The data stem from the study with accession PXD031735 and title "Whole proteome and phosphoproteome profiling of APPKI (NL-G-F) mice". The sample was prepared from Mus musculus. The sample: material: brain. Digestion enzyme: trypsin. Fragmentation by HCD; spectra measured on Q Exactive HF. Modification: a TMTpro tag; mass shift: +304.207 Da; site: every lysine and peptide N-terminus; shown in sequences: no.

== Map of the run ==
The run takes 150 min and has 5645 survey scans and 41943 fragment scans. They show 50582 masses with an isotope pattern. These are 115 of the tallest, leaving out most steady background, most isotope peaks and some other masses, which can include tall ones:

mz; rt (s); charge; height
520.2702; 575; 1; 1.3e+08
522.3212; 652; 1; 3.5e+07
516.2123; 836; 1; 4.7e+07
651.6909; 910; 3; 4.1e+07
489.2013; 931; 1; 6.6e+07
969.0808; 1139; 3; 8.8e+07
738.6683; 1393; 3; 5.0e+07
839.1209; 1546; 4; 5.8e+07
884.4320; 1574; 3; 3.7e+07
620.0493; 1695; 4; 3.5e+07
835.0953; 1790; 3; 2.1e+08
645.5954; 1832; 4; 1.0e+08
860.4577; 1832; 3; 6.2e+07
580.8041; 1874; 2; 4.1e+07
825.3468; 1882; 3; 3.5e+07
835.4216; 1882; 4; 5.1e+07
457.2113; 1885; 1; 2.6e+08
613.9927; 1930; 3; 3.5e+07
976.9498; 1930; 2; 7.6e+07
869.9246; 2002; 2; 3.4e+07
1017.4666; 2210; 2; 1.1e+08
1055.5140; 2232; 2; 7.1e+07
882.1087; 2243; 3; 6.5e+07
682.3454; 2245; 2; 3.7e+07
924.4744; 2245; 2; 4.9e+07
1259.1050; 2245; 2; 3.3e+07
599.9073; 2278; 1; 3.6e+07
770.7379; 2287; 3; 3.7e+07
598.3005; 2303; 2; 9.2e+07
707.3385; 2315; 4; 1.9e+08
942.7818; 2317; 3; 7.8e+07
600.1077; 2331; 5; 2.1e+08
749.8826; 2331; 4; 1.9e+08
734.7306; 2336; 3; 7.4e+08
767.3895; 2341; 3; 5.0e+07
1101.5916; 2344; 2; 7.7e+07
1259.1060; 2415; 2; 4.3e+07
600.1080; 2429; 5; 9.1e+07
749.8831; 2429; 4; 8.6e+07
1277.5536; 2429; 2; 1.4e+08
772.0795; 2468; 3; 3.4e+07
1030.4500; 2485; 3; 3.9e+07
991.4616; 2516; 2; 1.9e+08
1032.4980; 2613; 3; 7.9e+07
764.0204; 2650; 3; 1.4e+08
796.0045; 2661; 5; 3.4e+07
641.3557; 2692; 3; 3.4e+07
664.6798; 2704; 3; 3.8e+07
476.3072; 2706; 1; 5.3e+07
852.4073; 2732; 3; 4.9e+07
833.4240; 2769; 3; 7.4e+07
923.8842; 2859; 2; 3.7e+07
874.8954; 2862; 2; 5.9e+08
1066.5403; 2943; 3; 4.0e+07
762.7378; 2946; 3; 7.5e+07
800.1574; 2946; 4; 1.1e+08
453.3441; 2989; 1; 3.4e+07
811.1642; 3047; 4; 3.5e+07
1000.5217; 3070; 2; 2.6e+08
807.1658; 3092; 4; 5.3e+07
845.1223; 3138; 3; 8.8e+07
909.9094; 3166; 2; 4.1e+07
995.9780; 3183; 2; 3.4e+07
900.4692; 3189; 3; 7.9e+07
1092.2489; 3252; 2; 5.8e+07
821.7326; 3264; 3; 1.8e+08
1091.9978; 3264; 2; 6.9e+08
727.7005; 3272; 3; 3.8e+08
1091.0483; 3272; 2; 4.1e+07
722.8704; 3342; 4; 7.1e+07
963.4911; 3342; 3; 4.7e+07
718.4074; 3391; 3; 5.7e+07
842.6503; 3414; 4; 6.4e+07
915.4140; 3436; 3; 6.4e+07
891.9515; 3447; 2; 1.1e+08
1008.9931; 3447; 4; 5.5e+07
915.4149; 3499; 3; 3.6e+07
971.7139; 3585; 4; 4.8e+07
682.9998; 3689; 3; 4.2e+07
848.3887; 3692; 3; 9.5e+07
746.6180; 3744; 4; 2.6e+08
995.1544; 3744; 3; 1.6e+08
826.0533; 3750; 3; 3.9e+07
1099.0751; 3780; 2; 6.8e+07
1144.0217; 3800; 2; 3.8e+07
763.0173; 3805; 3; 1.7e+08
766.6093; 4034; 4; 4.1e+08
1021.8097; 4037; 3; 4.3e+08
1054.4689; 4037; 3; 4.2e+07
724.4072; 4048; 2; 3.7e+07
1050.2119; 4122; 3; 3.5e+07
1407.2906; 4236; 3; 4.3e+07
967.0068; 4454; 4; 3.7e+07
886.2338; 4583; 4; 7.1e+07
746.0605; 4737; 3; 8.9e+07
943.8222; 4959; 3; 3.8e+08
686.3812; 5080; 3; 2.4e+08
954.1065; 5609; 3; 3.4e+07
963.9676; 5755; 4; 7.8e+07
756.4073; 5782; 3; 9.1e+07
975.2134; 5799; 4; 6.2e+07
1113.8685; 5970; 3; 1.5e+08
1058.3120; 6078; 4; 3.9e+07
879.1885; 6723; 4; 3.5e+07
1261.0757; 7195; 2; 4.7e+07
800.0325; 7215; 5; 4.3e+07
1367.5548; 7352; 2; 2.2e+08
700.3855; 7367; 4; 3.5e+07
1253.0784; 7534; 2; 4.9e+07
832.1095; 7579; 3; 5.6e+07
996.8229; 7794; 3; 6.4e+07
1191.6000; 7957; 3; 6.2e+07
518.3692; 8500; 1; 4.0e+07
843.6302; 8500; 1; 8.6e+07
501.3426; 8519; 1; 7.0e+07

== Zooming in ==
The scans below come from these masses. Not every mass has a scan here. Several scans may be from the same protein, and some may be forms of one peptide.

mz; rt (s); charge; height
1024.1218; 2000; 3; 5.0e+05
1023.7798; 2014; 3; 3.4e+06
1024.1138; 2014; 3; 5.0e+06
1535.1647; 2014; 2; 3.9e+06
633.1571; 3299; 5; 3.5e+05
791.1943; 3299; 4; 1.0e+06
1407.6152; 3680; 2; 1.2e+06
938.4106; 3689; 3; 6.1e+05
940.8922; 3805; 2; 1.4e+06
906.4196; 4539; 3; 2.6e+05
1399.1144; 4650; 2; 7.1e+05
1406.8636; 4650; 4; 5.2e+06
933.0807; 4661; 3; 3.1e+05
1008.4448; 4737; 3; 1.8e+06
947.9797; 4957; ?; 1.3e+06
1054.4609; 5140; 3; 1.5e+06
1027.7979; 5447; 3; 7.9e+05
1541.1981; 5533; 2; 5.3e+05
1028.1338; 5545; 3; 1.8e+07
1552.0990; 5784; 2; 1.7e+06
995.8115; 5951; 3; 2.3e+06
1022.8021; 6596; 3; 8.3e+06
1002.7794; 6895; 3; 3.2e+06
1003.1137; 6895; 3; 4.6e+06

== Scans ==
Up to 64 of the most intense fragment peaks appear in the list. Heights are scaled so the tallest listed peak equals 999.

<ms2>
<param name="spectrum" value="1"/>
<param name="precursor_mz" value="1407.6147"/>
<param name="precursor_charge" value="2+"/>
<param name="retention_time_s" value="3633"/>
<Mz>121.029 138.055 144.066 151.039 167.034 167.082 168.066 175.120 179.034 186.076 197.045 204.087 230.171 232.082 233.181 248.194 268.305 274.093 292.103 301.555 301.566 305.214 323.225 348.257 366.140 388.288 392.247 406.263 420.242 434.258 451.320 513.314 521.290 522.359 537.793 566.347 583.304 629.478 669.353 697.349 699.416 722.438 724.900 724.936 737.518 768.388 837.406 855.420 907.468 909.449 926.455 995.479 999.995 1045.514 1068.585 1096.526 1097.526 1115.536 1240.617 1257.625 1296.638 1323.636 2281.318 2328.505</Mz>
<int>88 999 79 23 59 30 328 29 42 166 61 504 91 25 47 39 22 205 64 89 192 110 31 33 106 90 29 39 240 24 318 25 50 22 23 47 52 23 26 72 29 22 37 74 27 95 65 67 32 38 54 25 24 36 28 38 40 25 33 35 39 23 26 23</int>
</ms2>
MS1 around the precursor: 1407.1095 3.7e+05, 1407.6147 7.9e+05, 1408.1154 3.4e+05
Identified fragments: 451.320 = y1 +K, 566.347 = y2 +D, 420.242 = b1 +D, 583.304 = b2 +Y, 697.349 = b3 +N, 768.388 = b4 +A, 855.420 = b5 +S, 926.455 = b6 +A, 907.468 = y5-CH4SO, 837.406 = b5-H2O, 995.479 = b7-H2O, 1096.526 = b8-H2O, 1296.638 = b10-H3PO4, 392.247 = a1, 669.353 = a3, 305.214 = whole tag, 1097.526 = b8-H2O isotope
Putative peptide: DYNASASTIS[+79.9663]PPSS[+79.9663]M[+15.9949]EEDK as its M+1 isotope 30%; else DYNASASTIS[+79.9663]PPS[+79.9663]SM[+15.9949]EEDK as its M+1 isotope 25%; else DYNASAS[+79.9663]TISPPSS[+79.9663]M[+15.9949]EEDK as its M+1 isotope 10%; else DYNASAS[+79.9663]TISPPS[+79.9663]SM[+15.9949]EEDK as its M+1 isotope 10%

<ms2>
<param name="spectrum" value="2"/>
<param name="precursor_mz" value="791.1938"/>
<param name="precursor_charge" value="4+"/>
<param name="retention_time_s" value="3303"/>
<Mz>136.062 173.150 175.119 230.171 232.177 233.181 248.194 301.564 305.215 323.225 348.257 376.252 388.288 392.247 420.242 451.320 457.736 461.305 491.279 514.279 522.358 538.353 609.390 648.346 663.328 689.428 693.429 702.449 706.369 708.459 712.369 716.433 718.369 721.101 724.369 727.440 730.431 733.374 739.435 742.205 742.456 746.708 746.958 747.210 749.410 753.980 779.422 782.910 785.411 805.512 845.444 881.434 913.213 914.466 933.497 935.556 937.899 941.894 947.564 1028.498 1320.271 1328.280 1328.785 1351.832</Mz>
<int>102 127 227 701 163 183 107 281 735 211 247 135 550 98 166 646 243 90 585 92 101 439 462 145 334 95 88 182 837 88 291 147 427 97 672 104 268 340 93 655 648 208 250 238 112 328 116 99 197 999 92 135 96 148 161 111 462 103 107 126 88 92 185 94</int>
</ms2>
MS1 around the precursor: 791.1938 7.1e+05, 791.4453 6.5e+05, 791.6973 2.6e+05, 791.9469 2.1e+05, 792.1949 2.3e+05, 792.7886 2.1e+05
Identified fragments: 451.320 = y1 +K, 538.353 = y2 +S, 609.390 = y3 +A, 708.459 = y4 +V, 805.512 = y5 +P, 753.980 = y9++, 376.252 = b1 +A, 491.279 = b2 +D, 845.444 = b5-H3PO4, 779.422 = b8-H3PO4++, 348.257 = a1, 702.449 = KPAT internal, 305.215 = whole tag
Putative peptide: ADS[+79.9663]RES[+79.9663]LKPATKPVASK 90%

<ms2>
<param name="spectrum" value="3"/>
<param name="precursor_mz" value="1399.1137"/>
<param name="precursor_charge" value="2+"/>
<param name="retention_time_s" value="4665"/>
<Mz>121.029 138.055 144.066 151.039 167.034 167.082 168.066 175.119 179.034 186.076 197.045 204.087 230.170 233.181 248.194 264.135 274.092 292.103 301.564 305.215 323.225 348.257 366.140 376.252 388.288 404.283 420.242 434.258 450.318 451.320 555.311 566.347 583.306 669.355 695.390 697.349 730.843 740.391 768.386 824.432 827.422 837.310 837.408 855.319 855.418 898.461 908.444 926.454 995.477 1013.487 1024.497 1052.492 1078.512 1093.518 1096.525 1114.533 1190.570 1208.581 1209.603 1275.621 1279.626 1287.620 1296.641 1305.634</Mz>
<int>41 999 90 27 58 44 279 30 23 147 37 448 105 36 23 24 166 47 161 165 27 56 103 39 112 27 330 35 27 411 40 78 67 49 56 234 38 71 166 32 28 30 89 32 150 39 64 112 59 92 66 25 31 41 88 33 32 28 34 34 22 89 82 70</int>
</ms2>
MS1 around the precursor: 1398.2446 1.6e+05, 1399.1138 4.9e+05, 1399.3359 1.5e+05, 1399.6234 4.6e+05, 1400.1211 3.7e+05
Identified fragments: 451.320 = y1 +K, 566.347 = y2 +D, 695.390 = y3 +E, 824.432 = y4 +E, 420.242 = b1 +D, 583.306 = b2 +Y, 697.349 = b3 +N, 768.386 = b4 +A, 855.418 = b5 +S, 926.454 = b6 +A, 1013.487 = b7 +S, 1114.533 = b8 +T, 1024.497 = y6-H3PO4, 1208.581 = y8-H3PO4, 1305.634 = y9-H3PO4, 837.408 = b5-H2O, 908.444 = b6-H2O, 995.477 = b7-H2O, 1096.525 = b8-H2O, 1209.603 = b9-H2O, 1296.641 = b10-H3PO4, 555.311 = a2, 669.355 = a3, 740.391 = a4, 827.422 = a5, 898.461 = a6, 305.215 = whole tag
Putative peptide: DYNASASTIS[+79.9663]PPSS[+79.9663]MEEDK 85%; else DYNASASTIS[+79.9663]PPS[+79.9663]SMEEDK 10%

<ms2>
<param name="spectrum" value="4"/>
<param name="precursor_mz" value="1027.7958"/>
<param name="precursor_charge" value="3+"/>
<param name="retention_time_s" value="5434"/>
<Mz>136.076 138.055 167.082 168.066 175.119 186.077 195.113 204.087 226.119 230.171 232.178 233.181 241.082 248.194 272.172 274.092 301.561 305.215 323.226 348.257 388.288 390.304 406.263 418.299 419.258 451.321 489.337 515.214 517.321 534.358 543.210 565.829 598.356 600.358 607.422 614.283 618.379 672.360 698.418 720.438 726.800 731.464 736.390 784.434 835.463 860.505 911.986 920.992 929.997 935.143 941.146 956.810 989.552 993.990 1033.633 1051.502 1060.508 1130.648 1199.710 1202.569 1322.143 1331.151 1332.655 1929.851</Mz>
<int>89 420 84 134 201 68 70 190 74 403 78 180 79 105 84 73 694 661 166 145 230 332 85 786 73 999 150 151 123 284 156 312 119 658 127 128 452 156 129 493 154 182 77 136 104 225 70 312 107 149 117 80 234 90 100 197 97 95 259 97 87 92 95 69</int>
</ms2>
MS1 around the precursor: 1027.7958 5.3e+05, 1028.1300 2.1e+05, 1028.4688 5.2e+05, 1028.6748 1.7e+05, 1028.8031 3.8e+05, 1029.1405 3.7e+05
Identified fragments: 451.321 = y1 +K, 598.356 = y2 +M[+15.9949], 784.434 = y3 +W, 418.299 = b1 +I, 489.337 = b2 +A, 618.379 = b3 +E, 731.464 = b4 +L, 860.505 = b5 +E, 989.552 = b6 +E, 534.358 = y2-CH4SO, 720.438 = y3-CH4SO, 835.463 = y4-CH4SO, 672.360 = b9-H3PO4++, 736.390 = b10-H3PO4++, 390.304 = a1, 305.215 = whole tag
Putative peptide: IAELEEERS[+79.9663]QGSTSNS[+79.9663]DWM[+15.9949]K 35%; else IAELEEERS[+79.9663]QGSTS[+79.9663]NSDWM[+15.9949]K 25%; else IAELEEERS[+79.9663]QGST[+79.9663]SNSDWM[+15.9949]K 15%; else IAELEEERS[+79.9663]QGS[+79.9663]TSNSDWM[+15.9949]K 15%

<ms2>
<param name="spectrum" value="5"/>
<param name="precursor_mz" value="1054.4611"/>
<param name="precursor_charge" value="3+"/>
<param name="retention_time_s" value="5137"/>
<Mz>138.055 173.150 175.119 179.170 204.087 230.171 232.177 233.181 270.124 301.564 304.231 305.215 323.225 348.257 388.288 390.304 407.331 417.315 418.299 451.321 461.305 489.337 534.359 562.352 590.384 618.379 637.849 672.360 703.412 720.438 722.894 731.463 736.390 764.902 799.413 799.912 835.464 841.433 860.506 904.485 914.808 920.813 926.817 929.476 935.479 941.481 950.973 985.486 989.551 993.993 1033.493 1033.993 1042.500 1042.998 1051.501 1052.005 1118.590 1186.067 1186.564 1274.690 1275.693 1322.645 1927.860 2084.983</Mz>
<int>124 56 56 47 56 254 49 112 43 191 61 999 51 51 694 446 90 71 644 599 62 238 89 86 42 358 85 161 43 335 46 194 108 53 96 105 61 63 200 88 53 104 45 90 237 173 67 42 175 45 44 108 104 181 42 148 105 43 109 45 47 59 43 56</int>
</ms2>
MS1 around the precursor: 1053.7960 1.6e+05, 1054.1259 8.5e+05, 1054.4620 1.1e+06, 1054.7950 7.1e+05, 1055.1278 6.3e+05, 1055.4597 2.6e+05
Identified fragments: 451.321 = y1 +K, 418.299 = b1 +I, 489.337 = b2 +A, 618.379 = b3 +E, 731.463 = b4 +L, 860.506 = b5 +E, 989.551 = b6 +E, 1118.590 = b7 +E, 1274.690 = b8 +R, 637.849 = b8++, 534.359 = y2-CH4SO, 720.438 = y3-CH4SO, 835.464 = y4-CH4SO, 672.360 = b9-H3PO4++, 736.390 = b10-H3PO4++, 764.902 = b11-H3PO4++, 390.304 = a1, 590.384 = a3, 305.215 = whole tag, 1275.693 = b8 isotope
Putative peptide: IAELEEERS[+79.9663]QGSTS[+79.9663]NS[+79.9663]DWM[+15.9949]K 25%; else IAELEEERS[+79.9663]QGST[+79.9663]SNS[+79.9663]DWM[+15.9949]K 15%; else IAELEEERS[+79.9663]QGS[+79.9663]TSNS[+79.9663]DWM[+15.9949]K 10%; else IAELEEERS[+79.9663]QGST[+79.9663]S[+79.9663]NSDWM[+15.9949]K 10%

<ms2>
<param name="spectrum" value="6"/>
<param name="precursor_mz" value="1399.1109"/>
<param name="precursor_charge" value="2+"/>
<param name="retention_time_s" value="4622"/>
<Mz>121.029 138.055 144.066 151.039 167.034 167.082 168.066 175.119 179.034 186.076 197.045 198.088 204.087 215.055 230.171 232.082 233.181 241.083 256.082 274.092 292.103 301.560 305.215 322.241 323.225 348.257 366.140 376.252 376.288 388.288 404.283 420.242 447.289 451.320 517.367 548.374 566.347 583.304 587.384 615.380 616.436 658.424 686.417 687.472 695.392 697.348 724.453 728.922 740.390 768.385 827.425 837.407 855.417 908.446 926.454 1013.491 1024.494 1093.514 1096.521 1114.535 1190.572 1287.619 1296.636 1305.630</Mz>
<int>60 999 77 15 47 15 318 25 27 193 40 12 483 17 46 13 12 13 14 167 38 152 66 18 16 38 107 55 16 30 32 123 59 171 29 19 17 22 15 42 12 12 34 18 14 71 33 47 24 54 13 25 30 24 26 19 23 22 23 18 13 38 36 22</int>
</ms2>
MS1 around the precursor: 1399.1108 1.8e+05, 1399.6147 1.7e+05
The same precursor as scan 3. The peaks in common include scan 3's b4, b5, b6, b7, b8, y1, y2 and y3.
Identified fragments: 451.320 = y1 +K, 566.347 = y2 +D, 695.392 = y3 +E, 420.242 = b1 +D, 583.304 = b2 +Y, 697.348 = b3 +N, 768.385 = b4 +A, 855.417 = b5 +S, 926.454 = b6 +A, 1013.491 = b7 +S, 1114.535 = b8 +T, 1024.494 = y6-H3PO4, 1305.630 = y9-H3PO4, 837.407 = b5-H2O, 908.446 = b6-H2O, 1096.521 = b8-H2O, 1296.636 = b10-H3PO4, 740.390 = a4, 827.425 = a5, 305.215 = whole tag
Putative peptide: DYNASASTIS[+79.9663]PPSS[+79.9663]MEEDK 80%; else DYNASASTIS[+79.9663]PPS[+79.9663]SMEEDK 15%

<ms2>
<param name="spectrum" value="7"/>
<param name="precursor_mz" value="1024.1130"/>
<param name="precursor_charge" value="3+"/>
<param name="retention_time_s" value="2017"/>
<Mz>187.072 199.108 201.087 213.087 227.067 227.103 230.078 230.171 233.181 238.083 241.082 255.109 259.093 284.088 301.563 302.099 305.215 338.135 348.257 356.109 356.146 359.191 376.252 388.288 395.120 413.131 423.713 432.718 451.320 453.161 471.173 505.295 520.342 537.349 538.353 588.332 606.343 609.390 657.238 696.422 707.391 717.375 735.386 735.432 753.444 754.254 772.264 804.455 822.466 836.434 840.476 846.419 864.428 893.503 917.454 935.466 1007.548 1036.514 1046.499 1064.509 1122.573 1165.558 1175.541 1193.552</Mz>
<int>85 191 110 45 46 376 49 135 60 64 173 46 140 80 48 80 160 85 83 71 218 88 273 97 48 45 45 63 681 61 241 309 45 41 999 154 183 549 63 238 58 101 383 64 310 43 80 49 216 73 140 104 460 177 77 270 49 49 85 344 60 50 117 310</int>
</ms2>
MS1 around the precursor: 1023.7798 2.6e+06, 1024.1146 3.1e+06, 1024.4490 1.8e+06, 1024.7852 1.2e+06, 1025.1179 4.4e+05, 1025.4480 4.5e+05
Identified fragments: 451.320 = y1 +K, 538.353 = y2 +S, 609.390 = y3 +A, 696.422 = y4 +S, 753.444 = y5 +G, 376.252 = b1 +A, 505.295 = b2 +E, 606.343 = b3 +T, 735.386 = b4 +E, 864.428 = b5 +E, 935.466 = b6 +A, 1064.509 = b7 +E, 1193.552 = b8 +E, 520.342 = y2-H2O, 735.432 = y5-H2O, 822.466 = y6-H3PO4, 893.503 = y7-H3PO4, 1007.548 = y8-H3PO4, 1122.573 = y9-H3PO4, 588.332 = b3-H2O, 717.375 = b4-H2O, 846.419 = b5-H2O, 917.454 = b6-H2O, 1046.499 = b7-H2O, 1175.541 = b8-H2O, 348.257 = a1, 707.391 = a4, 836.434 = a5, 1036.514 = a7, 1165.558 = a8, 187.072 = GE internal, 199.108 = EP-CO internal, 201.087 = EA internal, 227.103 = EP internal, 230.078 = DN internal, 241.082 = EE-H2O internal, 259.093 = EE internal, 284.088 = EDG-H2O internal, 302.099 = EDG internal, 338.135 = EEP-H2O internal, 356.146 = EEP internal, 471.173 = PEED internal, 657.238 = PEEDGE internal, 305.215 = whole tag
Putative peptide: AETEEAEEPEEDGEDNAS[+79.9663]GSASK as its M+1 isotope 99%

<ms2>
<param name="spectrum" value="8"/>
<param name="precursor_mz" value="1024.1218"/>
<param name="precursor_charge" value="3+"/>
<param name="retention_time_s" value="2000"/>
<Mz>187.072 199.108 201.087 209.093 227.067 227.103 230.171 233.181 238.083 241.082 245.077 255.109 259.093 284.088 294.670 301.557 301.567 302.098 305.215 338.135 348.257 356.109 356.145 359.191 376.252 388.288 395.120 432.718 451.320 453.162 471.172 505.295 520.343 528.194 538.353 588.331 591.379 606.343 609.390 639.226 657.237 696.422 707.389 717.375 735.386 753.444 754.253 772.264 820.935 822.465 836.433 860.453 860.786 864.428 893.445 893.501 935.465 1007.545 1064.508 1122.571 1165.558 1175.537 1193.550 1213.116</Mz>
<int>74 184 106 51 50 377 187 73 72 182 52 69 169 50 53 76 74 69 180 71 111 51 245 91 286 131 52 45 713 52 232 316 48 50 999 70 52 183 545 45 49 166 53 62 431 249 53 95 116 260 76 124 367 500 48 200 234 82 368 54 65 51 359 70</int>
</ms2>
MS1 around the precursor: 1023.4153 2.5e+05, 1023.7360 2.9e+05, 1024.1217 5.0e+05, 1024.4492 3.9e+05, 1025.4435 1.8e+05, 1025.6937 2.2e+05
Identified fragments: 451.320 = y1 +K, 538.353 = y2 +S, 609.390 = y3 +A, 696.422 = y4 +S, 753.444 = y5 +G, 376.252 = b1 +A, 505.295 = b2 +E, 606.343 = b3 +T, 735.386 = b4 +E, 864.428 = b5 +E, 935.465 = b6 +A, 1064.508 = b7 +E, 1193.550 = b8 +E, 520.343 = y2-H2O, 591.379 = y3-H2O, 822.465 = y6-H3PO4, 893.501 = y7-H3PO4, 1007.545 = y8-H3PO4, 1122.571 = y9-H3PO4, 588.331 = b3-H2O, 717.375 = b4-H2O, 1175.537 = b8-H2O, 348.257 = a1, 707.389 = a4, 836.433 = a5, 1165.558 = a8, 187.072 = GE internal, 199.108 = EP-CO internal, 201.087 = EA internal, 209.093 = EP-H2O internal, 227.067 = ED-H2O internal, 227.103 = EP internal, 241.082 = EE-H2O internal, 245.077 = ED internal, 259.093 = EE internal, 284.088 = EDG-H2O internal, 302.098 = EDG internal, 338.135 = EEP-H2O internal, 356.145 = EEP internal, 471.172 = PEED internal, 528.194 = PEEDG internal, 657.237 = PEEDGE internal, 305.215 = whole tag
Putative peptide: AETEEAEEPEEDGEDNAS[+79.9663]GSASK as its M+1 isotope 90%

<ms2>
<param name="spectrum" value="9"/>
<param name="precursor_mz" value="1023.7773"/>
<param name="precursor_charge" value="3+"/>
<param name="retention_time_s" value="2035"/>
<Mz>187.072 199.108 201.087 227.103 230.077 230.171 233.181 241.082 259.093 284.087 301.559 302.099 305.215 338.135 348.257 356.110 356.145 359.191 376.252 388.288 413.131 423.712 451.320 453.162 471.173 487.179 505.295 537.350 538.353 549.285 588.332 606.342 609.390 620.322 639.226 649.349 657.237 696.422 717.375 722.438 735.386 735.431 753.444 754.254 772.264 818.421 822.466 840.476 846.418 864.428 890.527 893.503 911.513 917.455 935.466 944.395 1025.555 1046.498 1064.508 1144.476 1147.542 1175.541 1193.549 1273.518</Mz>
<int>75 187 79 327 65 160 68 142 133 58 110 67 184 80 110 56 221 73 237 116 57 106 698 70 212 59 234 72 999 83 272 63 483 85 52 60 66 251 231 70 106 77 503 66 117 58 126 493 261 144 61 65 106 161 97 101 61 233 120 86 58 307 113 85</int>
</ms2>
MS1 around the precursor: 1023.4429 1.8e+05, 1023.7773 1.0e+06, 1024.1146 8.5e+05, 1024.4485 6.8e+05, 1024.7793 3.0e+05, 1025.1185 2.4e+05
Identified fragments: 451.320 = y1 +K, 538.353 = y2 +S, 609.390 = y3 +A, 696.422 = y4 +S, 753.444 = y5 +G, 840.476 = y6 +S, 911.513 = y7 +A, 1025.555 = y8 +N, 376.252 = b1 +A, 505.295 = b2 +E, 944.395 = b5 +T[+79.9663]EE, 1144.476 = b7 +AE, 1273.518 = b8 +E, 735.431 = y5-H2O, 822.466 = y6-H2O, 893.503 = y7-H2O, 588.332 = b3-H3PO4, 717.375 = b4-H3PO4, 846.418 = b5-H3PO4, 917.455 = b6-H3PO4, 1046.498 = b7-H3PO4, 1175.541 = b8-H3PO4, 348.257 = a1, 187.072 = GE internal, 199.108 = EP-CO internal, 201.087 = EA internal, 227.103 = EP internal, 230.077 = DN internal, 241.082 = EE-H2O internal, 259.093 = EE internal, 284.087 = EDG-H2O internal, 302.099 = EDG internal, 338.135 = EEP-H2O internal, 356.145 = EEP internal, 471.173 = PEED internal, 657.237 = PEEDGE internal, 305.215 = whole tag
Putative peptide: AET[+79.9663]EEAEEPEEDGEDNASGSASK 99%

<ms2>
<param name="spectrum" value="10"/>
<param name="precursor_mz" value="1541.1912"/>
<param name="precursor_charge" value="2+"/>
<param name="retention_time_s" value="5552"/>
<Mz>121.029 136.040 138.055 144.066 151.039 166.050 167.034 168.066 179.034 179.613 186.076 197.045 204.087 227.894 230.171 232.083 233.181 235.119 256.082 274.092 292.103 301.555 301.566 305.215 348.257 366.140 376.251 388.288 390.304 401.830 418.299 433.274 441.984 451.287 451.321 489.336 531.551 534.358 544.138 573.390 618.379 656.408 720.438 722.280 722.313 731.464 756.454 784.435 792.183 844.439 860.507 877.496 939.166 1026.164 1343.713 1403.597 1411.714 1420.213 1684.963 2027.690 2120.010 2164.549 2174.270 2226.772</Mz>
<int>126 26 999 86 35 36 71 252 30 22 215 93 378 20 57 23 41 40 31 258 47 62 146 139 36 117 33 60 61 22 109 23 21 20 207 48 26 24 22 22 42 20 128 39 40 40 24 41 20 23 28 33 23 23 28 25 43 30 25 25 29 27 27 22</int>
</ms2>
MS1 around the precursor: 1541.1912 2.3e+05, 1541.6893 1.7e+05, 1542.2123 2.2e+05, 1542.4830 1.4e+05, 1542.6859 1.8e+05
Identified fragments: 451.321 = y1 +K, 784.435 = y3 +WM[+15.9949], 418.299 = b1 +I, 489.336 = b2 +A, 618.379 = b3 +E, 731.464 = b4 +L, 860.507 = b5 +E, 534.358 = y2-CH4SO, 720.438 = y3-CH4SO, 1343.713 = b9-H3PO4, 390.304 = a1, 305.215 = whole tag
Putative peptide: IAELEEERS[+79.9663]QGSTSNS[+79.9663]DWM[+15.9949]K 25%; else IAELEEERS[+79.9663]QGSTS[+79.9663]NSDWM[+15.9949]K 15%; else IAELEEERS[+79.9663]QGS[+79.9663]TSNSDWM[+15.9949]K 15%; else IAELEEERS[+79.9663]QGST[+79.9663]SNSDWM[+15.9949]K 10%

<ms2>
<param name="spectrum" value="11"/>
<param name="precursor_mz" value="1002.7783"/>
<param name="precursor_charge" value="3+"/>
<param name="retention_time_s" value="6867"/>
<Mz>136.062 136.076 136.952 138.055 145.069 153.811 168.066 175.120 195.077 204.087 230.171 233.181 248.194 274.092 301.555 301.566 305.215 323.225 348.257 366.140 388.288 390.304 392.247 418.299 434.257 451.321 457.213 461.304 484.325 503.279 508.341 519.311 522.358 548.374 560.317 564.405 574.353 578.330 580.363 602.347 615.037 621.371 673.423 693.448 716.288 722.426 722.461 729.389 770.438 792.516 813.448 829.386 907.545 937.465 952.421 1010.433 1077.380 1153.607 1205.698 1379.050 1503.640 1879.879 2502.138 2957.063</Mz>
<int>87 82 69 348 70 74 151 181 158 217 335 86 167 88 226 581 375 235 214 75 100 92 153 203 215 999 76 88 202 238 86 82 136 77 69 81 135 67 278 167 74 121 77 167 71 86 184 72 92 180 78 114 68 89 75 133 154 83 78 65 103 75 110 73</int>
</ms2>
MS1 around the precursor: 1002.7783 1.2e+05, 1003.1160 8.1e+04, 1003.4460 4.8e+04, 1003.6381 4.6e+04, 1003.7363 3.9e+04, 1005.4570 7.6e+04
Identified fragments: 451.321 = y1 +K, 580.363 = y2 +E, 693.448 = y3 +L, 792.516 = y4 +V, 907.545 = y5 +D, 1153.607 = y7 +MD, 434.257 = b1 +E, 503.279 = b2-H3PO4, 602.347 = b3-H3PO4, 366.140 = S[+79.9663]VV internal, 305.215 = whole tag
Putative peptide: ES[+79.9663]VVS[+79.9663]GDDRAEEDMDDVLEK 90%

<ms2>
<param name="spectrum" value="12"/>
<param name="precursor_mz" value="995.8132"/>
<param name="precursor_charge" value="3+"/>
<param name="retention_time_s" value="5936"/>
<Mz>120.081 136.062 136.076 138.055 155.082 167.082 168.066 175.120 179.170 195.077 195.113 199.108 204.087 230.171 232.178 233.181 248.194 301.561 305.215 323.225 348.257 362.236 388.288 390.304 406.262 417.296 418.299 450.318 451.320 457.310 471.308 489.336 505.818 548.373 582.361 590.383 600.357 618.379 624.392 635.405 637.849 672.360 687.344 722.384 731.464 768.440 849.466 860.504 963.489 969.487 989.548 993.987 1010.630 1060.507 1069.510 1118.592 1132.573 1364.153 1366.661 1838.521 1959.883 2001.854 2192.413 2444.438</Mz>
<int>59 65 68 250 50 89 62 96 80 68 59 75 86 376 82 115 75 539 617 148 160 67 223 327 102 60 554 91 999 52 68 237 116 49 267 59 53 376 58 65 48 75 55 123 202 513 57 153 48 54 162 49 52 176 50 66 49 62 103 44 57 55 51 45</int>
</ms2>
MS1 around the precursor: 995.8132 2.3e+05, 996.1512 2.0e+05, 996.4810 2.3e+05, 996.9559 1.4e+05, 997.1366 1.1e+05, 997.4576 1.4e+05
Identified fragments: 451.320 = y1 +K, 582.361 = y2 +M, 768.440 = y3 +W, 418.299 = b1 +I, 489.336 = b2 +A, 618.379 = b3 +E, 731.464 = b4 +L, 860.504 = b5 +E, 989.548 = b6 +E, 1118.592 = b7 +E, 637.849 = b8++ +R, 672.360 = b9-H3PO4++, 1060.507 = b17-H3PO4++, 390.304 = a1, 590.383 = a3, 305.215 = whole tag
Putative peptide: IAELEEERS[+79.9663]QGSTSNSDWMK 60%; else IAELEEERSQGSTS[+79.9663]NSDWMK 10%; else IAELEEERSQGSTSNS[+79.9663]DWMK 10%; else IAELEEERSQGS[+79.9663]TSNSDWMK 10%

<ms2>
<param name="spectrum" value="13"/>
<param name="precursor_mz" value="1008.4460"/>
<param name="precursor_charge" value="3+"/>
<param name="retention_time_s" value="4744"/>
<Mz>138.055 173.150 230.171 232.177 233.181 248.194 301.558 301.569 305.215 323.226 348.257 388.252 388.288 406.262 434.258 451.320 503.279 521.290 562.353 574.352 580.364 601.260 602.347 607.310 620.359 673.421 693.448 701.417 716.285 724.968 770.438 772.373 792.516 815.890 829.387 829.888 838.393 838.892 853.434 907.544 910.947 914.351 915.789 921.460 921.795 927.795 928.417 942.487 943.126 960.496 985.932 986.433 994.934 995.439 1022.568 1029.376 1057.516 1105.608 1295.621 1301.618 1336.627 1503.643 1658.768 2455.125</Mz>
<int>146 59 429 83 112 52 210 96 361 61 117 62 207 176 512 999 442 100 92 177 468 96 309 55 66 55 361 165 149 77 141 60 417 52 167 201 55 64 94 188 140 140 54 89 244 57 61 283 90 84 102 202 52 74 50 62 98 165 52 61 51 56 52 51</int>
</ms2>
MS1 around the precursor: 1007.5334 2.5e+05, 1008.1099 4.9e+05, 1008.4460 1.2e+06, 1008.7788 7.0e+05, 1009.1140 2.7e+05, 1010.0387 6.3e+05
Identified fragments: 451.320 = y1 +K, 580.364 = y2 +E, 693.448 = y3 +L, 792.516 = y4 +V, 907.544 = y5 +D, 1022.568 = y6 +D, 434.258 = b1 +E, 601.260 = b2 +S[+79.9663], 562.353 = y2-H2O, 388.252 = y4-NH3++, 1105.608 = y7-CH4SO, 503.279 = b2-H3PO4, 602.347 = b3-H3PO4, 701.417 = b4-H3PO4, 406.262 = a1, 305.215 = whole tag
Putative peptide: ES[+79.9663]VVS[+79.9663]GDDRAEEDM[+15.9949]DDVLEK as its M+1 isotope 99%

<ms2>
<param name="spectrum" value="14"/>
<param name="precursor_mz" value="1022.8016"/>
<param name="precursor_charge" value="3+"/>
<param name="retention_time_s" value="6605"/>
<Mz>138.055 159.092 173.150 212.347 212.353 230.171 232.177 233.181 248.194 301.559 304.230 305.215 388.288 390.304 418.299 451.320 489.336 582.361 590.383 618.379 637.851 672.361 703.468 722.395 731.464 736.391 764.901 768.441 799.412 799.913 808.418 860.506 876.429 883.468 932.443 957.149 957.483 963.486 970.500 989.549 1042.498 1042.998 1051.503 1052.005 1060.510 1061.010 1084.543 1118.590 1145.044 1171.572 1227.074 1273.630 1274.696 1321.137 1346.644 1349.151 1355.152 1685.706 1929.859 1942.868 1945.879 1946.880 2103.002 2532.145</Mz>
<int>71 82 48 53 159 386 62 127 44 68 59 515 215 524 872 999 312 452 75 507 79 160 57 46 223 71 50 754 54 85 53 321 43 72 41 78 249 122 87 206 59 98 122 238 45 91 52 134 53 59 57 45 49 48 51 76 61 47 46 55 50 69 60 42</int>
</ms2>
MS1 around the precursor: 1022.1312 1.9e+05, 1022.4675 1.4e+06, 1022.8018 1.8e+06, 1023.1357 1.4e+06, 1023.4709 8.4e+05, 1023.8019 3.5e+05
Identified fragments: 451.320 = y1 +K, 582.361 = y2 +M, 768.441 = y3 +W, 883.468 = y4 +D, 970.500 = y5 +S, 1084.543 = y6 +N, 1171.572 = y7 +S, 418.299 = b1 +I, 489.336 = b2 +A, 618.379 = b3 +E, 731.464 = b4 +L, 860.506 = b5 +E, 989.549 = b6 +E, 1118.590 = b7 +E, 1274.696 = b8 +R, 637.851 = b8++, 672.361 = b9-H3PO4++, 736.391 = b10-H3PO4++, 764.901 = b11-H3PO4++, 808.418 = b12-H3PO4++, 390.304 = a1, 590.383 = a3, 703.468 = a4, 159.092 = imm W, 305.215 = whole tag
Putative peptide: IAELEEERS[+79.9663]QGST[+79.9663]SNSDWMK as its M+1 isotope 75%; else IAELEEERS[+79.9663]QGSTS[+79.9663]NSDWMK as its M+1 isotope 10%; else IAELEEERS[+79.9663]QGS[+79.9663]TSNSDWMK as its M+1 isotope 10%

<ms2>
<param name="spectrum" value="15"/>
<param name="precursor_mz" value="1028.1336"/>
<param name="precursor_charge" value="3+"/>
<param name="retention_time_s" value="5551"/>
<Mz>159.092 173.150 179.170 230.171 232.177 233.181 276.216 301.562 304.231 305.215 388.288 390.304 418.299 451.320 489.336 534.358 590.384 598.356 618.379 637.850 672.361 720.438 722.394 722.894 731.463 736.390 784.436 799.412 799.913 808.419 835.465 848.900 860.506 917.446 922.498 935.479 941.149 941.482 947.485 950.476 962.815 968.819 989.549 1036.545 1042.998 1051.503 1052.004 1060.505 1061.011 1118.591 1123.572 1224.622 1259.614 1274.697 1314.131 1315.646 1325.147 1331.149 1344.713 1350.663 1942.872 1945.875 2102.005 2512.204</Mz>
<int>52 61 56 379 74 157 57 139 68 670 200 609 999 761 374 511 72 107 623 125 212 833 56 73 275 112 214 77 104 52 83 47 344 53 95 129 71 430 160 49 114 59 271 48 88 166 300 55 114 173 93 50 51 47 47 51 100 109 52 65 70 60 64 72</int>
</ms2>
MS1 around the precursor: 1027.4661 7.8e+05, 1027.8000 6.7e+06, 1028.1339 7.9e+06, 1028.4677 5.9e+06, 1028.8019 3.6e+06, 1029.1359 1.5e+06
Identified fragments: 451.320 = y1 +K, 598.356 = y2 +M[+15.9949], 784.436 = y3 +W, 418.299 = b1 +I, 489.336 = b2 +A, 618.379 = b3 +E, 731.463 = b4 +L, 860.506 = b5 +E, 989.549 = b6 +E, 1118.591 = b7 +E, 1274.697 = b8 +R, 637.850 = b8++, 534.358 = y2-CH4SO, 720.438 = y3-CH4SO, 835.465 = y4-CH4SO, 672.361 = b9-H3PO4++, 736.390 = b10-H3PO4++, 808.419 = b12-H3PO4++, 848.900 = b12-NH3++, 390.304 = a1, 590.384 = a3, 159.092 = imm W, 305.215 = whole tag
Putative peptide: IAELEEERS[+79.9663]QGSTSNS[+79.9663]DWM[+15.9949]K as its M+1 isotope 45%; else IAELEEERS[+79.9663]QGSTS[+79.9663]NSDWM[+15.9949]K as its M+1 isotope 30%; else IAELEEERS[+79.9663]QGST[+79.9663]SNSDWM[+15.9949]K as its M+1 isotope 20%

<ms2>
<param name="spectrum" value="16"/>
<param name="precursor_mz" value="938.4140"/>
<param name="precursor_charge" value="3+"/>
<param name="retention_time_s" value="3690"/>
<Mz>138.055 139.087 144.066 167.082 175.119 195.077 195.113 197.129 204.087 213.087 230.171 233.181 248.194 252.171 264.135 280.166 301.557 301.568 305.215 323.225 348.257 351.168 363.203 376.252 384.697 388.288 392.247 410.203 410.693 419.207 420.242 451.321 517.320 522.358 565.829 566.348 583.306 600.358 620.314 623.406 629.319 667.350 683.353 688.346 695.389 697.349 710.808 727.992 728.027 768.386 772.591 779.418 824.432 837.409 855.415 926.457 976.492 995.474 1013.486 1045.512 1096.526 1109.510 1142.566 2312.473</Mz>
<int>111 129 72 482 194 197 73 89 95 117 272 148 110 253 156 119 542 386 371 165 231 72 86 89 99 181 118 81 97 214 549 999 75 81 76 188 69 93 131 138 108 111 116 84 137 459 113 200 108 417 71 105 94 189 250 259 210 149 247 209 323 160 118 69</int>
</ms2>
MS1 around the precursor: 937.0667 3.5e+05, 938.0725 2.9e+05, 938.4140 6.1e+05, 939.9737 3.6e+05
Identified fragments: 451.321 = y1 +K, 566.348 = y2 +D, 695.389 = y3 +E, 824.432 = y4 +E, 420.242 = b1 +D, 583.306 = b2 +Y, 697.349 = b3 +N, 768.386 = b4 +A, 855.415 = b5 +S, 926.457 = b6 +A, 1013.486 = b7 +S, 837.409 = b5-H2O, 995.474 = b7-H2O, 1096.526 = b8-H2O, 392.247 = a1, 305.215 = whole tag
Putative peptide: DYNASASTIS[+79.9663]PPSS[+79.9663]M[+15.9949]EEDK 35%; else DYNASASTIS[+79.9663]PPS[+79.9663]SM[+15.9949]EEDK 30%; else DYNASAST[+79.9663]IS[+79.9663]PPSSM[+15.9949]EEDK 20%

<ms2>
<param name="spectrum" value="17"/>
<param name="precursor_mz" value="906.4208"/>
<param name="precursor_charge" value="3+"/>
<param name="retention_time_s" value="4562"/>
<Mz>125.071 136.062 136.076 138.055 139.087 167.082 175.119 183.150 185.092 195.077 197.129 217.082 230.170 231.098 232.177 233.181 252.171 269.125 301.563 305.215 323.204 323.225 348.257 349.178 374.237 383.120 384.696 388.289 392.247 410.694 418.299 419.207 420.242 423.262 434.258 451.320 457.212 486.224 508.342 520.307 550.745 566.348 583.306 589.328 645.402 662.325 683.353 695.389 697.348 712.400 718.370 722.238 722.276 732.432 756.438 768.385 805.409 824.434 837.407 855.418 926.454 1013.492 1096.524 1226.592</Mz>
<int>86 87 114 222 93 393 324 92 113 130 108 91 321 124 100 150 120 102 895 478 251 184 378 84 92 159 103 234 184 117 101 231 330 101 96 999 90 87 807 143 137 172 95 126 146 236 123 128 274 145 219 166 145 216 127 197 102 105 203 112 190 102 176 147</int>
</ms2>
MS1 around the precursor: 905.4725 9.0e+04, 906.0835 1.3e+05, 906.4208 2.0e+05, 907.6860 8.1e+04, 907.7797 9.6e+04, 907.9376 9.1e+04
Compared with scan 3, the neutral mass is about 79.97 Da lighter. Recurring here: that scan's b4, b5, b6, b7, y1, y2, y3 and y4.
Identified fragments: 451.320 = y1 +K, 566.348 = y2 +D, 695.389 = y3 +E, 824.434 = y4 +E, 1226.592 = y8, 662.325 = y9++ +P, 420.242 = b1 +D, 583.306 = b2 +Y, 697.348 = b3 +N, 768.385 = b4 +A, 855.418 = b5 +S, 926.454 = b6 +A, 1013.492 = b7 +S, 837.407 = b5-H2O, 1096.524 = b8-H2O, 392.247 = a1, 136.076 = imm Y, 305.215 = whole tag
Putative peptide: DYNASASTIS[+79.9663]PPSSMEEDK 70%; else DYNASAST[+79.9663]ISPPSSMEEDK 25%

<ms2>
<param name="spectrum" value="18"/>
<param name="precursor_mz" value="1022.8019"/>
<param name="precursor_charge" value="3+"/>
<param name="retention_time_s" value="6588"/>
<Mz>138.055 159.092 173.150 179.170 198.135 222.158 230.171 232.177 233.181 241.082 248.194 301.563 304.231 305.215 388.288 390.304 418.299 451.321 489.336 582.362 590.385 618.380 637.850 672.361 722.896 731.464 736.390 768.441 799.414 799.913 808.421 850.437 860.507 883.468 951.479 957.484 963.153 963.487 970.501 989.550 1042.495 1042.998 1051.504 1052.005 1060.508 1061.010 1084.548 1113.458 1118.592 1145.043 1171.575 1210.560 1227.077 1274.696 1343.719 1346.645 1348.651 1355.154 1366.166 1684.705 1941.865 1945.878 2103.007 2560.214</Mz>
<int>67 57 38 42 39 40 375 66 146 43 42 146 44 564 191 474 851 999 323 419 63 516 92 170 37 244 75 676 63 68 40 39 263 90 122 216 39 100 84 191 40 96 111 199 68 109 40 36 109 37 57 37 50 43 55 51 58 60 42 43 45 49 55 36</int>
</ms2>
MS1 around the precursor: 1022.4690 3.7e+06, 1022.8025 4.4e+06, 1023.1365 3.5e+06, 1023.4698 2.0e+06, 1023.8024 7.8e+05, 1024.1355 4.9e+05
Identified fragments: 451.321 = y1 +K, 582.362 = y2 +M, 768.441 = y3 +W, 883.468 = y4 +D, 970.501 = y5 +S, 1084.548 = y6 +N, 1171.575 = y7 +S, 418.299 = b1 +I, 489.336 = b2 +A, 618.380 = b3 +E, 731.464 = b4 +L, 860.507 = b5 +E, 989.550 = b6 +E, 1118.592 = b7 +E, 1274.696 = b8 +R, 637.850 = b8++, 1343.719 = b9-H3PO4, 672.361 = b9-H3PO4++, 736.390 = b10-H3PO4++, 808.421 = b12-H3PO4++, 390.304 = a1, 590.385 = a3, 159.092 = imm W, 305.215 = whole tag
Putative peptide: IAELEEERS[+79.9663]QGST[+79.9663]SNSDWMK as its M+1 isotope 75%; else IAELEEERS[+79.9663]QGS[+79.9663]TSNSDWMK as its M+1 isotope 15%; else IAELEEERS[+79.9663]QGSTS[+79.9663]NSDWMK as its M+1 isotope 5%

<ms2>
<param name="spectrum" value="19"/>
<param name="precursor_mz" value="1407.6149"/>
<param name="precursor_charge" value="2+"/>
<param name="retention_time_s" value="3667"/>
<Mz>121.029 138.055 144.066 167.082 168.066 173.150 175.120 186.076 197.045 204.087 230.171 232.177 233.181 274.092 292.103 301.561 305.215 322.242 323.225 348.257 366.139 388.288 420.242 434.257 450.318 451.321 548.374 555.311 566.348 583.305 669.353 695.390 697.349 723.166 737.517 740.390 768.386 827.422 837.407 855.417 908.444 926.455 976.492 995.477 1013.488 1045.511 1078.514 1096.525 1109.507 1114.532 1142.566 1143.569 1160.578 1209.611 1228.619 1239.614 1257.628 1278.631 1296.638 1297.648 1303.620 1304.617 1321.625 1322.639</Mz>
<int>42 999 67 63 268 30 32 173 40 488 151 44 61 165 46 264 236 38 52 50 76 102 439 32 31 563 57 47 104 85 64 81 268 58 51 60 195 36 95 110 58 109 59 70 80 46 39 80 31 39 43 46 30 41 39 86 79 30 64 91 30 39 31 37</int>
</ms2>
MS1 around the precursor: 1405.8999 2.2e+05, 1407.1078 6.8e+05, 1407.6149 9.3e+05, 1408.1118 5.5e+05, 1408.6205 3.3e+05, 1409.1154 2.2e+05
Identified fragments: 451.321 = y1 +K, 566.348 = y2 +D, 695.390 = y3 +E, 420.242 = b1 +D, 583.305 = b2 +Y, 697.349 = b3 +N, 768.386 = b4 +A, 855.417 = b5 +S, 926.455 = b6 +A, 1013.488 = b7 +S, 1114.532 = b8 +T, 1321.625 = y9-H3PO4, 837.407 = b5-H2O, 908.444 = b6-H2O, 995.477 = b7-H2O, 1096.525 = b8-H2O, 1209.611 = b9-H2O, 1296.638 = b10-H3PO4, 555.311 = a2, 669.353 = a3, 740.390 = a4, 827.422 = a5, 305.215 = whole tag, 1297.648 = b10-H3PO4 isotope, 1322.639 = y9-H3PO4 isotope
Putative peptide: DYNASASTIS[+79.9663]PPSS[+79.9663]M[+15.9949]EEDK as its M+1 isotope 50%; else DYNASASTIS[+79.9663]PPS[+79.9663]SM[+15.9949]EEDK as its M+1 isotope 40%

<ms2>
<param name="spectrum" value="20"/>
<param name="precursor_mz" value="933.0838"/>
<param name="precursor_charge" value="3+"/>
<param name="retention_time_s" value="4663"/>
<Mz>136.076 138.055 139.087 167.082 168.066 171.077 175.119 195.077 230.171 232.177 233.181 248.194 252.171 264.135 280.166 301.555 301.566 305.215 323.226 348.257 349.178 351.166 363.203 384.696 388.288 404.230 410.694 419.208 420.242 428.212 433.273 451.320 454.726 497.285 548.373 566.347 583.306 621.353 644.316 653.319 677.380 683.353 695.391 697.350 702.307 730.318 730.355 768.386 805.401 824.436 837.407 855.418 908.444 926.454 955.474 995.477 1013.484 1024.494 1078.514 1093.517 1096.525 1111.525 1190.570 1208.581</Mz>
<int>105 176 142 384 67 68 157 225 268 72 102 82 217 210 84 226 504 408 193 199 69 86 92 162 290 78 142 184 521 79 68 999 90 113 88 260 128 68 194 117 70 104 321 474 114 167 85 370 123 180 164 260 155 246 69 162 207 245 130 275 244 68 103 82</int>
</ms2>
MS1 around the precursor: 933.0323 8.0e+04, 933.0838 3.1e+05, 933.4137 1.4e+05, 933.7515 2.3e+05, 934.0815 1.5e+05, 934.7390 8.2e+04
Same neutral mass as scan 3, in a different charge state and at about the same time. Recurring here: scan 3's b4, b5, b6, b7, y1, y2, y3 and y4.
Identified fragments: 451.320 = y1 +K, 566.347 = y2 +D, 695.391 = y3 +E, 824.436 = y4 +E, 955.474 = y5 +M, 702.307 = y9++, 420.242 = b1 +D, 583.306 = b2 +Y, 697.350 = b3 +N, 768.386 = b4 +A, 855.418 = b5 +S, 926.454 = b6 +A, 1013.484 = b7 +S, 677.380 = y3-H2O, 1024.494 = y6-H3PO4, 1111.525 = y7-H3PO4, 1208.581 = y8-H3PO4, 653.319 = y9-H3PO4++, 837.407 = b5-H2O, 908.444 = b6-H2O, 995.477 = b7-H2O, 1096.525 = b8-H2O, 136.076 = imm Y, 305.215 = whole tag
Putative peptide: DYNASASTIS[+79.9663]PPSS[+79.9663]MEEDK 70%; else DYNASAST[+79.9663]ISPPSS[+79.9663]MEEDK 10%; else DYNASASTIS[+79.9663]PPS[+79.9663]SMEEDK 5%

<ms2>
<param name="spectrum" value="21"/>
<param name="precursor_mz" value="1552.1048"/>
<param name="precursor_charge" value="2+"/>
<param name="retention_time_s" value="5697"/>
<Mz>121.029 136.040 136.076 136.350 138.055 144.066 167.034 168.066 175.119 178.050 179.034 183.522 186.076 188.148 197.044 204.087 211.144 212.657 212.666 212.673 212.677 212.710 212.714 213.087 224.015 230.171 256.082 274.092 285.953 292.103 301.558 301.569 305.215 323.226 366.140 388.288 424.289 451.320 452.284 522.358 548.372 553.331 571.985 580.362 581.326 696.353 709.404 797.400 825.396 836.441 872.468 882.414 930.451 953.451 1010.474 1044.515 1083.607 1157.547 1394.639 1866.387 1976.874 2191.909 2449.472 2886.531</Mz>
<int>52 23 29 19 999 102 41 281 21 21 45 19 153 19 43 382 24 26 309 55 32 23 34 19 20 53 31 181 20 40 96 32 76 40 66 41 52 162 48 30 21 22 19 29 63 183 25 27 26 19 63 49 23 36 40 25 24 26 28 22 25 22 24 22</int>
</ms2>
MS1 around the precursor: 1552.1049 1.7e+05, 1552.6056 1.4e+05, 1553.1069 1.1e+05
Identified fragments: 451.320 = y1 +K, 580.362 = y2 +E, 709.404 = y3 +E, 872.468 = y4 +Y, 1044.515 = y6 +GD, 452.284 = b1 +F, 581.326 = b2 +E, 696.353 = b3 +D, 825.396 = b4 +E, 882.414 = b5 +G, 953.451 = b6 +A, 1010.474 = b7 +G, 1157.547 = b8 +F, 424.289 = a1, 553.331 = a2, 797.400 = a4, 136.076 = imm Y, 305.215 = whole tag
Putative peptide: FEDEGAGFEES[+79.9663]S[+79.9663]ET[+79.9663]GDYEEK 90%

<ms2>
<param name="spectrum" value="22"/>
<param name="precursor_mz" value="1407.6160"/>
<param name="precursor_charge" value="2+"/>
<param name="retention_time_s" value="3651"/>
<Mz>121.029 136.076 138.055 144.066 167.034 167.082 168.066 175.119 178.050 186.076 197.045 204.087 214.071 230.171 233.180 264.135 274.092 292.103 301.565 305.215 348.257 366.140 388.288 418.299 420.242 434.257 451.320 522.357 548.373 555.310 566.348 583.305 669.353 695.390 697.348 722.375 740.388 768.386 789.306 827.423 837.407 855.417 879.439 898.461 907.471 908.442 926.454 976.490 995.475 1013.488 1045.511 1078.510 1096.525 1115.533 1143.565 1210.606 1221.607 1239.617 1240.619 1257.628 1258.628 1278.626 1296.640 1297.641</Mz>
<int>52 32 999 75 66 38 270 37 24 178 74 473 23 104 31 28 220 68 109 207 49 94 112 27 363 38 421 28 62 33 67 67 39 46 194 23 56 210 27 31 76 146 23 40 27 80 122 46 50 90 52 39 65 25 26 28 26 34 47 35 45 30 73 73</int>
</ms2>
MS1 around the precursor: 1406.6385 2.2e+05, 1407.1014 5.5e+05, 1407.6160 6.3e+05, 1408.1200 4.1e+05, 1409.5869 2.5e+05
Identified fragments: 451.320 = y1 +K, 566.348 = y2 +D, 695.390 = y3 +E, 420.242 = b1 +D, 583.305 = b2 +Y, 697.348 = b3 +N, 768.386 = b4 +A, 855.417 = b5 +S, 926.454 = b6 +A, 1013.488 = b7 +S, 907.471 = y5-CH4SO, 837.407 = b5-H2O, 908.442 = b6-H2O, 995.475 = b7-H2O, 1096.525 = b8-H2O, 1296.640 = b10-H3PO4, 555.310 = a2, 669.353 = a3, 740.388 = a4, 827.423 = a5, 898.461 = a6, 136.076 = imm Y, 305.215 = whole tag, 1297.641 = b10-H3PO4 isotope
Putative peptide: DYNASASTIS[+79.9663]PPSS[+79.9663]M[+15.9949]EEDK as its M+1 isotope 35%; else DYNASASTIS[+79.9663]PPS[+79.9663]SM[+15.9949]EEDK as its M+1 isotope 25%; else DYNASAST[+79.9663]ISPPSS[+79.9663]M[+15.9949]EEDK as its M+1 isotope 15%; else DYNASAST[+79.9663]ISPPS[+79.9663]SM[+15.9949]EEDK as its M+1 isotope 15%

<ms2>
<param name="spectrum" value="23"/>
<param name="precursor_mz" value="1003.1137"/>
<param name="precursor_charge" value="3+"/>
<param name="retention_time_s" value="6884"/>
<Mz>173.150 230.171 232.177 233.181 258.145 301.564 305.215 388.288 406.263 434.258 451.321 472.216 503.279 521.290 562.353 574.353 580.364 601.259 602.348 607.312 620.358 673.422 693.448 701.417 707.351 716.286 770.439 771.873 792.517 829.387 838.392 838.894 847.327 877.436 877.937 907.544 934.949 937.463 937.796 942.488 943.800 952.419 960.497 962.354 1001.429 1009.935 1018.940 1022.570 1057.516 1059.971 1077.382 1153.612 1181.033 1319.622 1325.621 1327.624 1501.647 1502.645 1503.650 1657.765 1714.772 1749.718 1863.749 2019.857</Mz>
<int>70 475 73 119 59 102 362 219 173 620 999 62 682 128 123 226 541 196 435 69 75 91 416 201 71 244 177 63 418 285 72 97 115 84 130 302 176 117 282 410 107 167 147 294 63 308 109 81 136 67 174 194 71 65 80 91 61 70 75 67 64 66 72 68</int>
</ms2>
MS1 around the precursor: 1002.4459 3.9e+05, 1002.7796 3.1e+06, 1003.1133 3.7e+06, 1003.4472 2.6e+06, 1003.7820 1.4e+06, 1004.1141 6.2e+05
Identified fragments: 451.321 = y1 +K, 580.364 = y2 +E, 693.448 = y3 +L, 792.517 = y4 +V, 907.544 = y5 +D, 1022.570 = y6 +D, 1153.612 = y7 +M, 877.436 = y12++, 934.949 = y13++ +D, 434.258 = b1 +E, 601.259 = b2 +S[+79.9663], 562.353 = y2-H2O, 503.279 = b2-H3PO4, 602.348 = b3-H3PO4, 701.417 = b4-H3PO4, 406.263 = a1, 472.216 = DRAE internal, 305.215 = whole tag, 877.937 = y12++ isotope
Putative peptide: ES[+79.9663]VVS[+79.9663]GDDRAEEDMDDVLEK as its M+1 isotope 99%

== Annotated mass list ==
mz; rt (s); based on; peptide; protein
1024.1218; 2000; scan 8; AETEEAEEPEEDGEDNAS[+79.9663]GSASK as its M+1 isotope; Map1b
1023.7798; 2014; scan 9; AET[+79.9663]EEAEEPEEDGEDNASGSASK; Map1b
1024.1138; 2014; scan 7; AETEEAEEPEEDGEDNAS[+79.9663]GSASK as its M+1 isotope; Map1b
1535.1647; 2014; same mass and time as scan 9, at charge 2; AET[+79.9663]EEAEEPEEDGEDNASGSASK; Map1b
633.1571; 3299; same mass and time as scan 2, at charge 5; ADS[+79.9663]RES[+79.9663]LKPATKPVASK; Map1b
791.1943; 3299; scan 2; ADS[+79.9663]RES[+79.9663]LKPATKPVASK; Map1b
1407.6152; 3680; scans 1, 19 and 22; DYNASASTIS[+79.9663]PPSS[+79.9663]M[+15.9949]EEDK as its M+1 isotope (site uncertain); Map1b
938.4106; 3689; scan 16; DYNASASTIS[+79.9663]PPSS[+79.9663]M[+15.9949]EEDK (site uncertain); Map1b
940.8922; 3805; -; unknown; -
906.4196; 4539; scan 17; DYNASASTIS[+79.9663]PPSSMEEDK (site uncertain); Map1b
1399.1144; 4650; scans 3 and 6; DYNASASTIS[+79.9663]PPSS[+79.9663]MEEDK (site uncertain); Map1b
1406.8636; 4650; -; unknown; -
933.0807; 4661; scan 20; DYNASASTIS[+79.9663]PPSS[+79.9663]MEEDK (site uncertain); Map1b
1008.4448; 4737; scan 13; ES[+79.9663]VVS[+79.9663]GDDRAEEDM[+15.9949]DDVLEK as its M+1 isotope; Map1b
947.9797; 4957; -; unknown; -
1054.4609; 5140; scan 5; IAELEEERS[+79.9663]QGSTS[+79.9663]NS[+79.9663]DWM[+15.9949]K (only a guess); Map1b, if the peptide is right
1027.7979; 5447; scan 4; IAELEEERS[+79.9663]QGSTSNS[+79.9663]DWM[+15.9949]K (site uncertain); Map1b
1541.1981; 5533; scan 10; IAELEEERS[+79.9663]QGSTSNS[+79.9663]DWM[+15.9949]K (only a guess); Map1b, if the peptide is right
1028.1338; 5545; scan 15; IAELEEERS[+79.9663]QGSTSNS[+79.9663]DWM[+15.9949]K as its M+1 isotope (site uncertain); Map1b
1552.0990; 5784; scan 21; FEDEGAGFEES[+79.9663]S[+79.9663]ET[+79.9663]GDYEEK; Map1b
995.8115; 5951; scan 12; IAELEEERS[+79.9663]QGSTSNSDWMK (site uncertain); Map1b
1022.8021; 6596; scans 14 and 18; IAELEEERS[+79.9663]QGST[+79.9663]SNSDWMK as its M+1 isotope (site uncertain); Map1b
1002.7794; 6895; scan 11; ES[+79.9663]VVS[+79.9663]GDDRAEEDMDDVLEK; Map1b
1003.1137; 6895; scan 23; ES[+79.9663]VVS[+79.9663]GDDRAEEDMDDVLEK as its M+1 isotope; Map1b

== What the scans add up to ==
- Scans 2, 3, 4, 6, 7, 8, 9, 11, 12, 13, 14, 15, 16, 17, 18, 19, 20, 21, 22 and 23: 6 peptides of Microtubule-associated protein 1B (Map1b, P14873). These scans cover residues 328-347, 539-555, 923-965, 988-1007 and 1195-1213 of its 2464 residues. Scans 1, 5 and 10 may belong here too.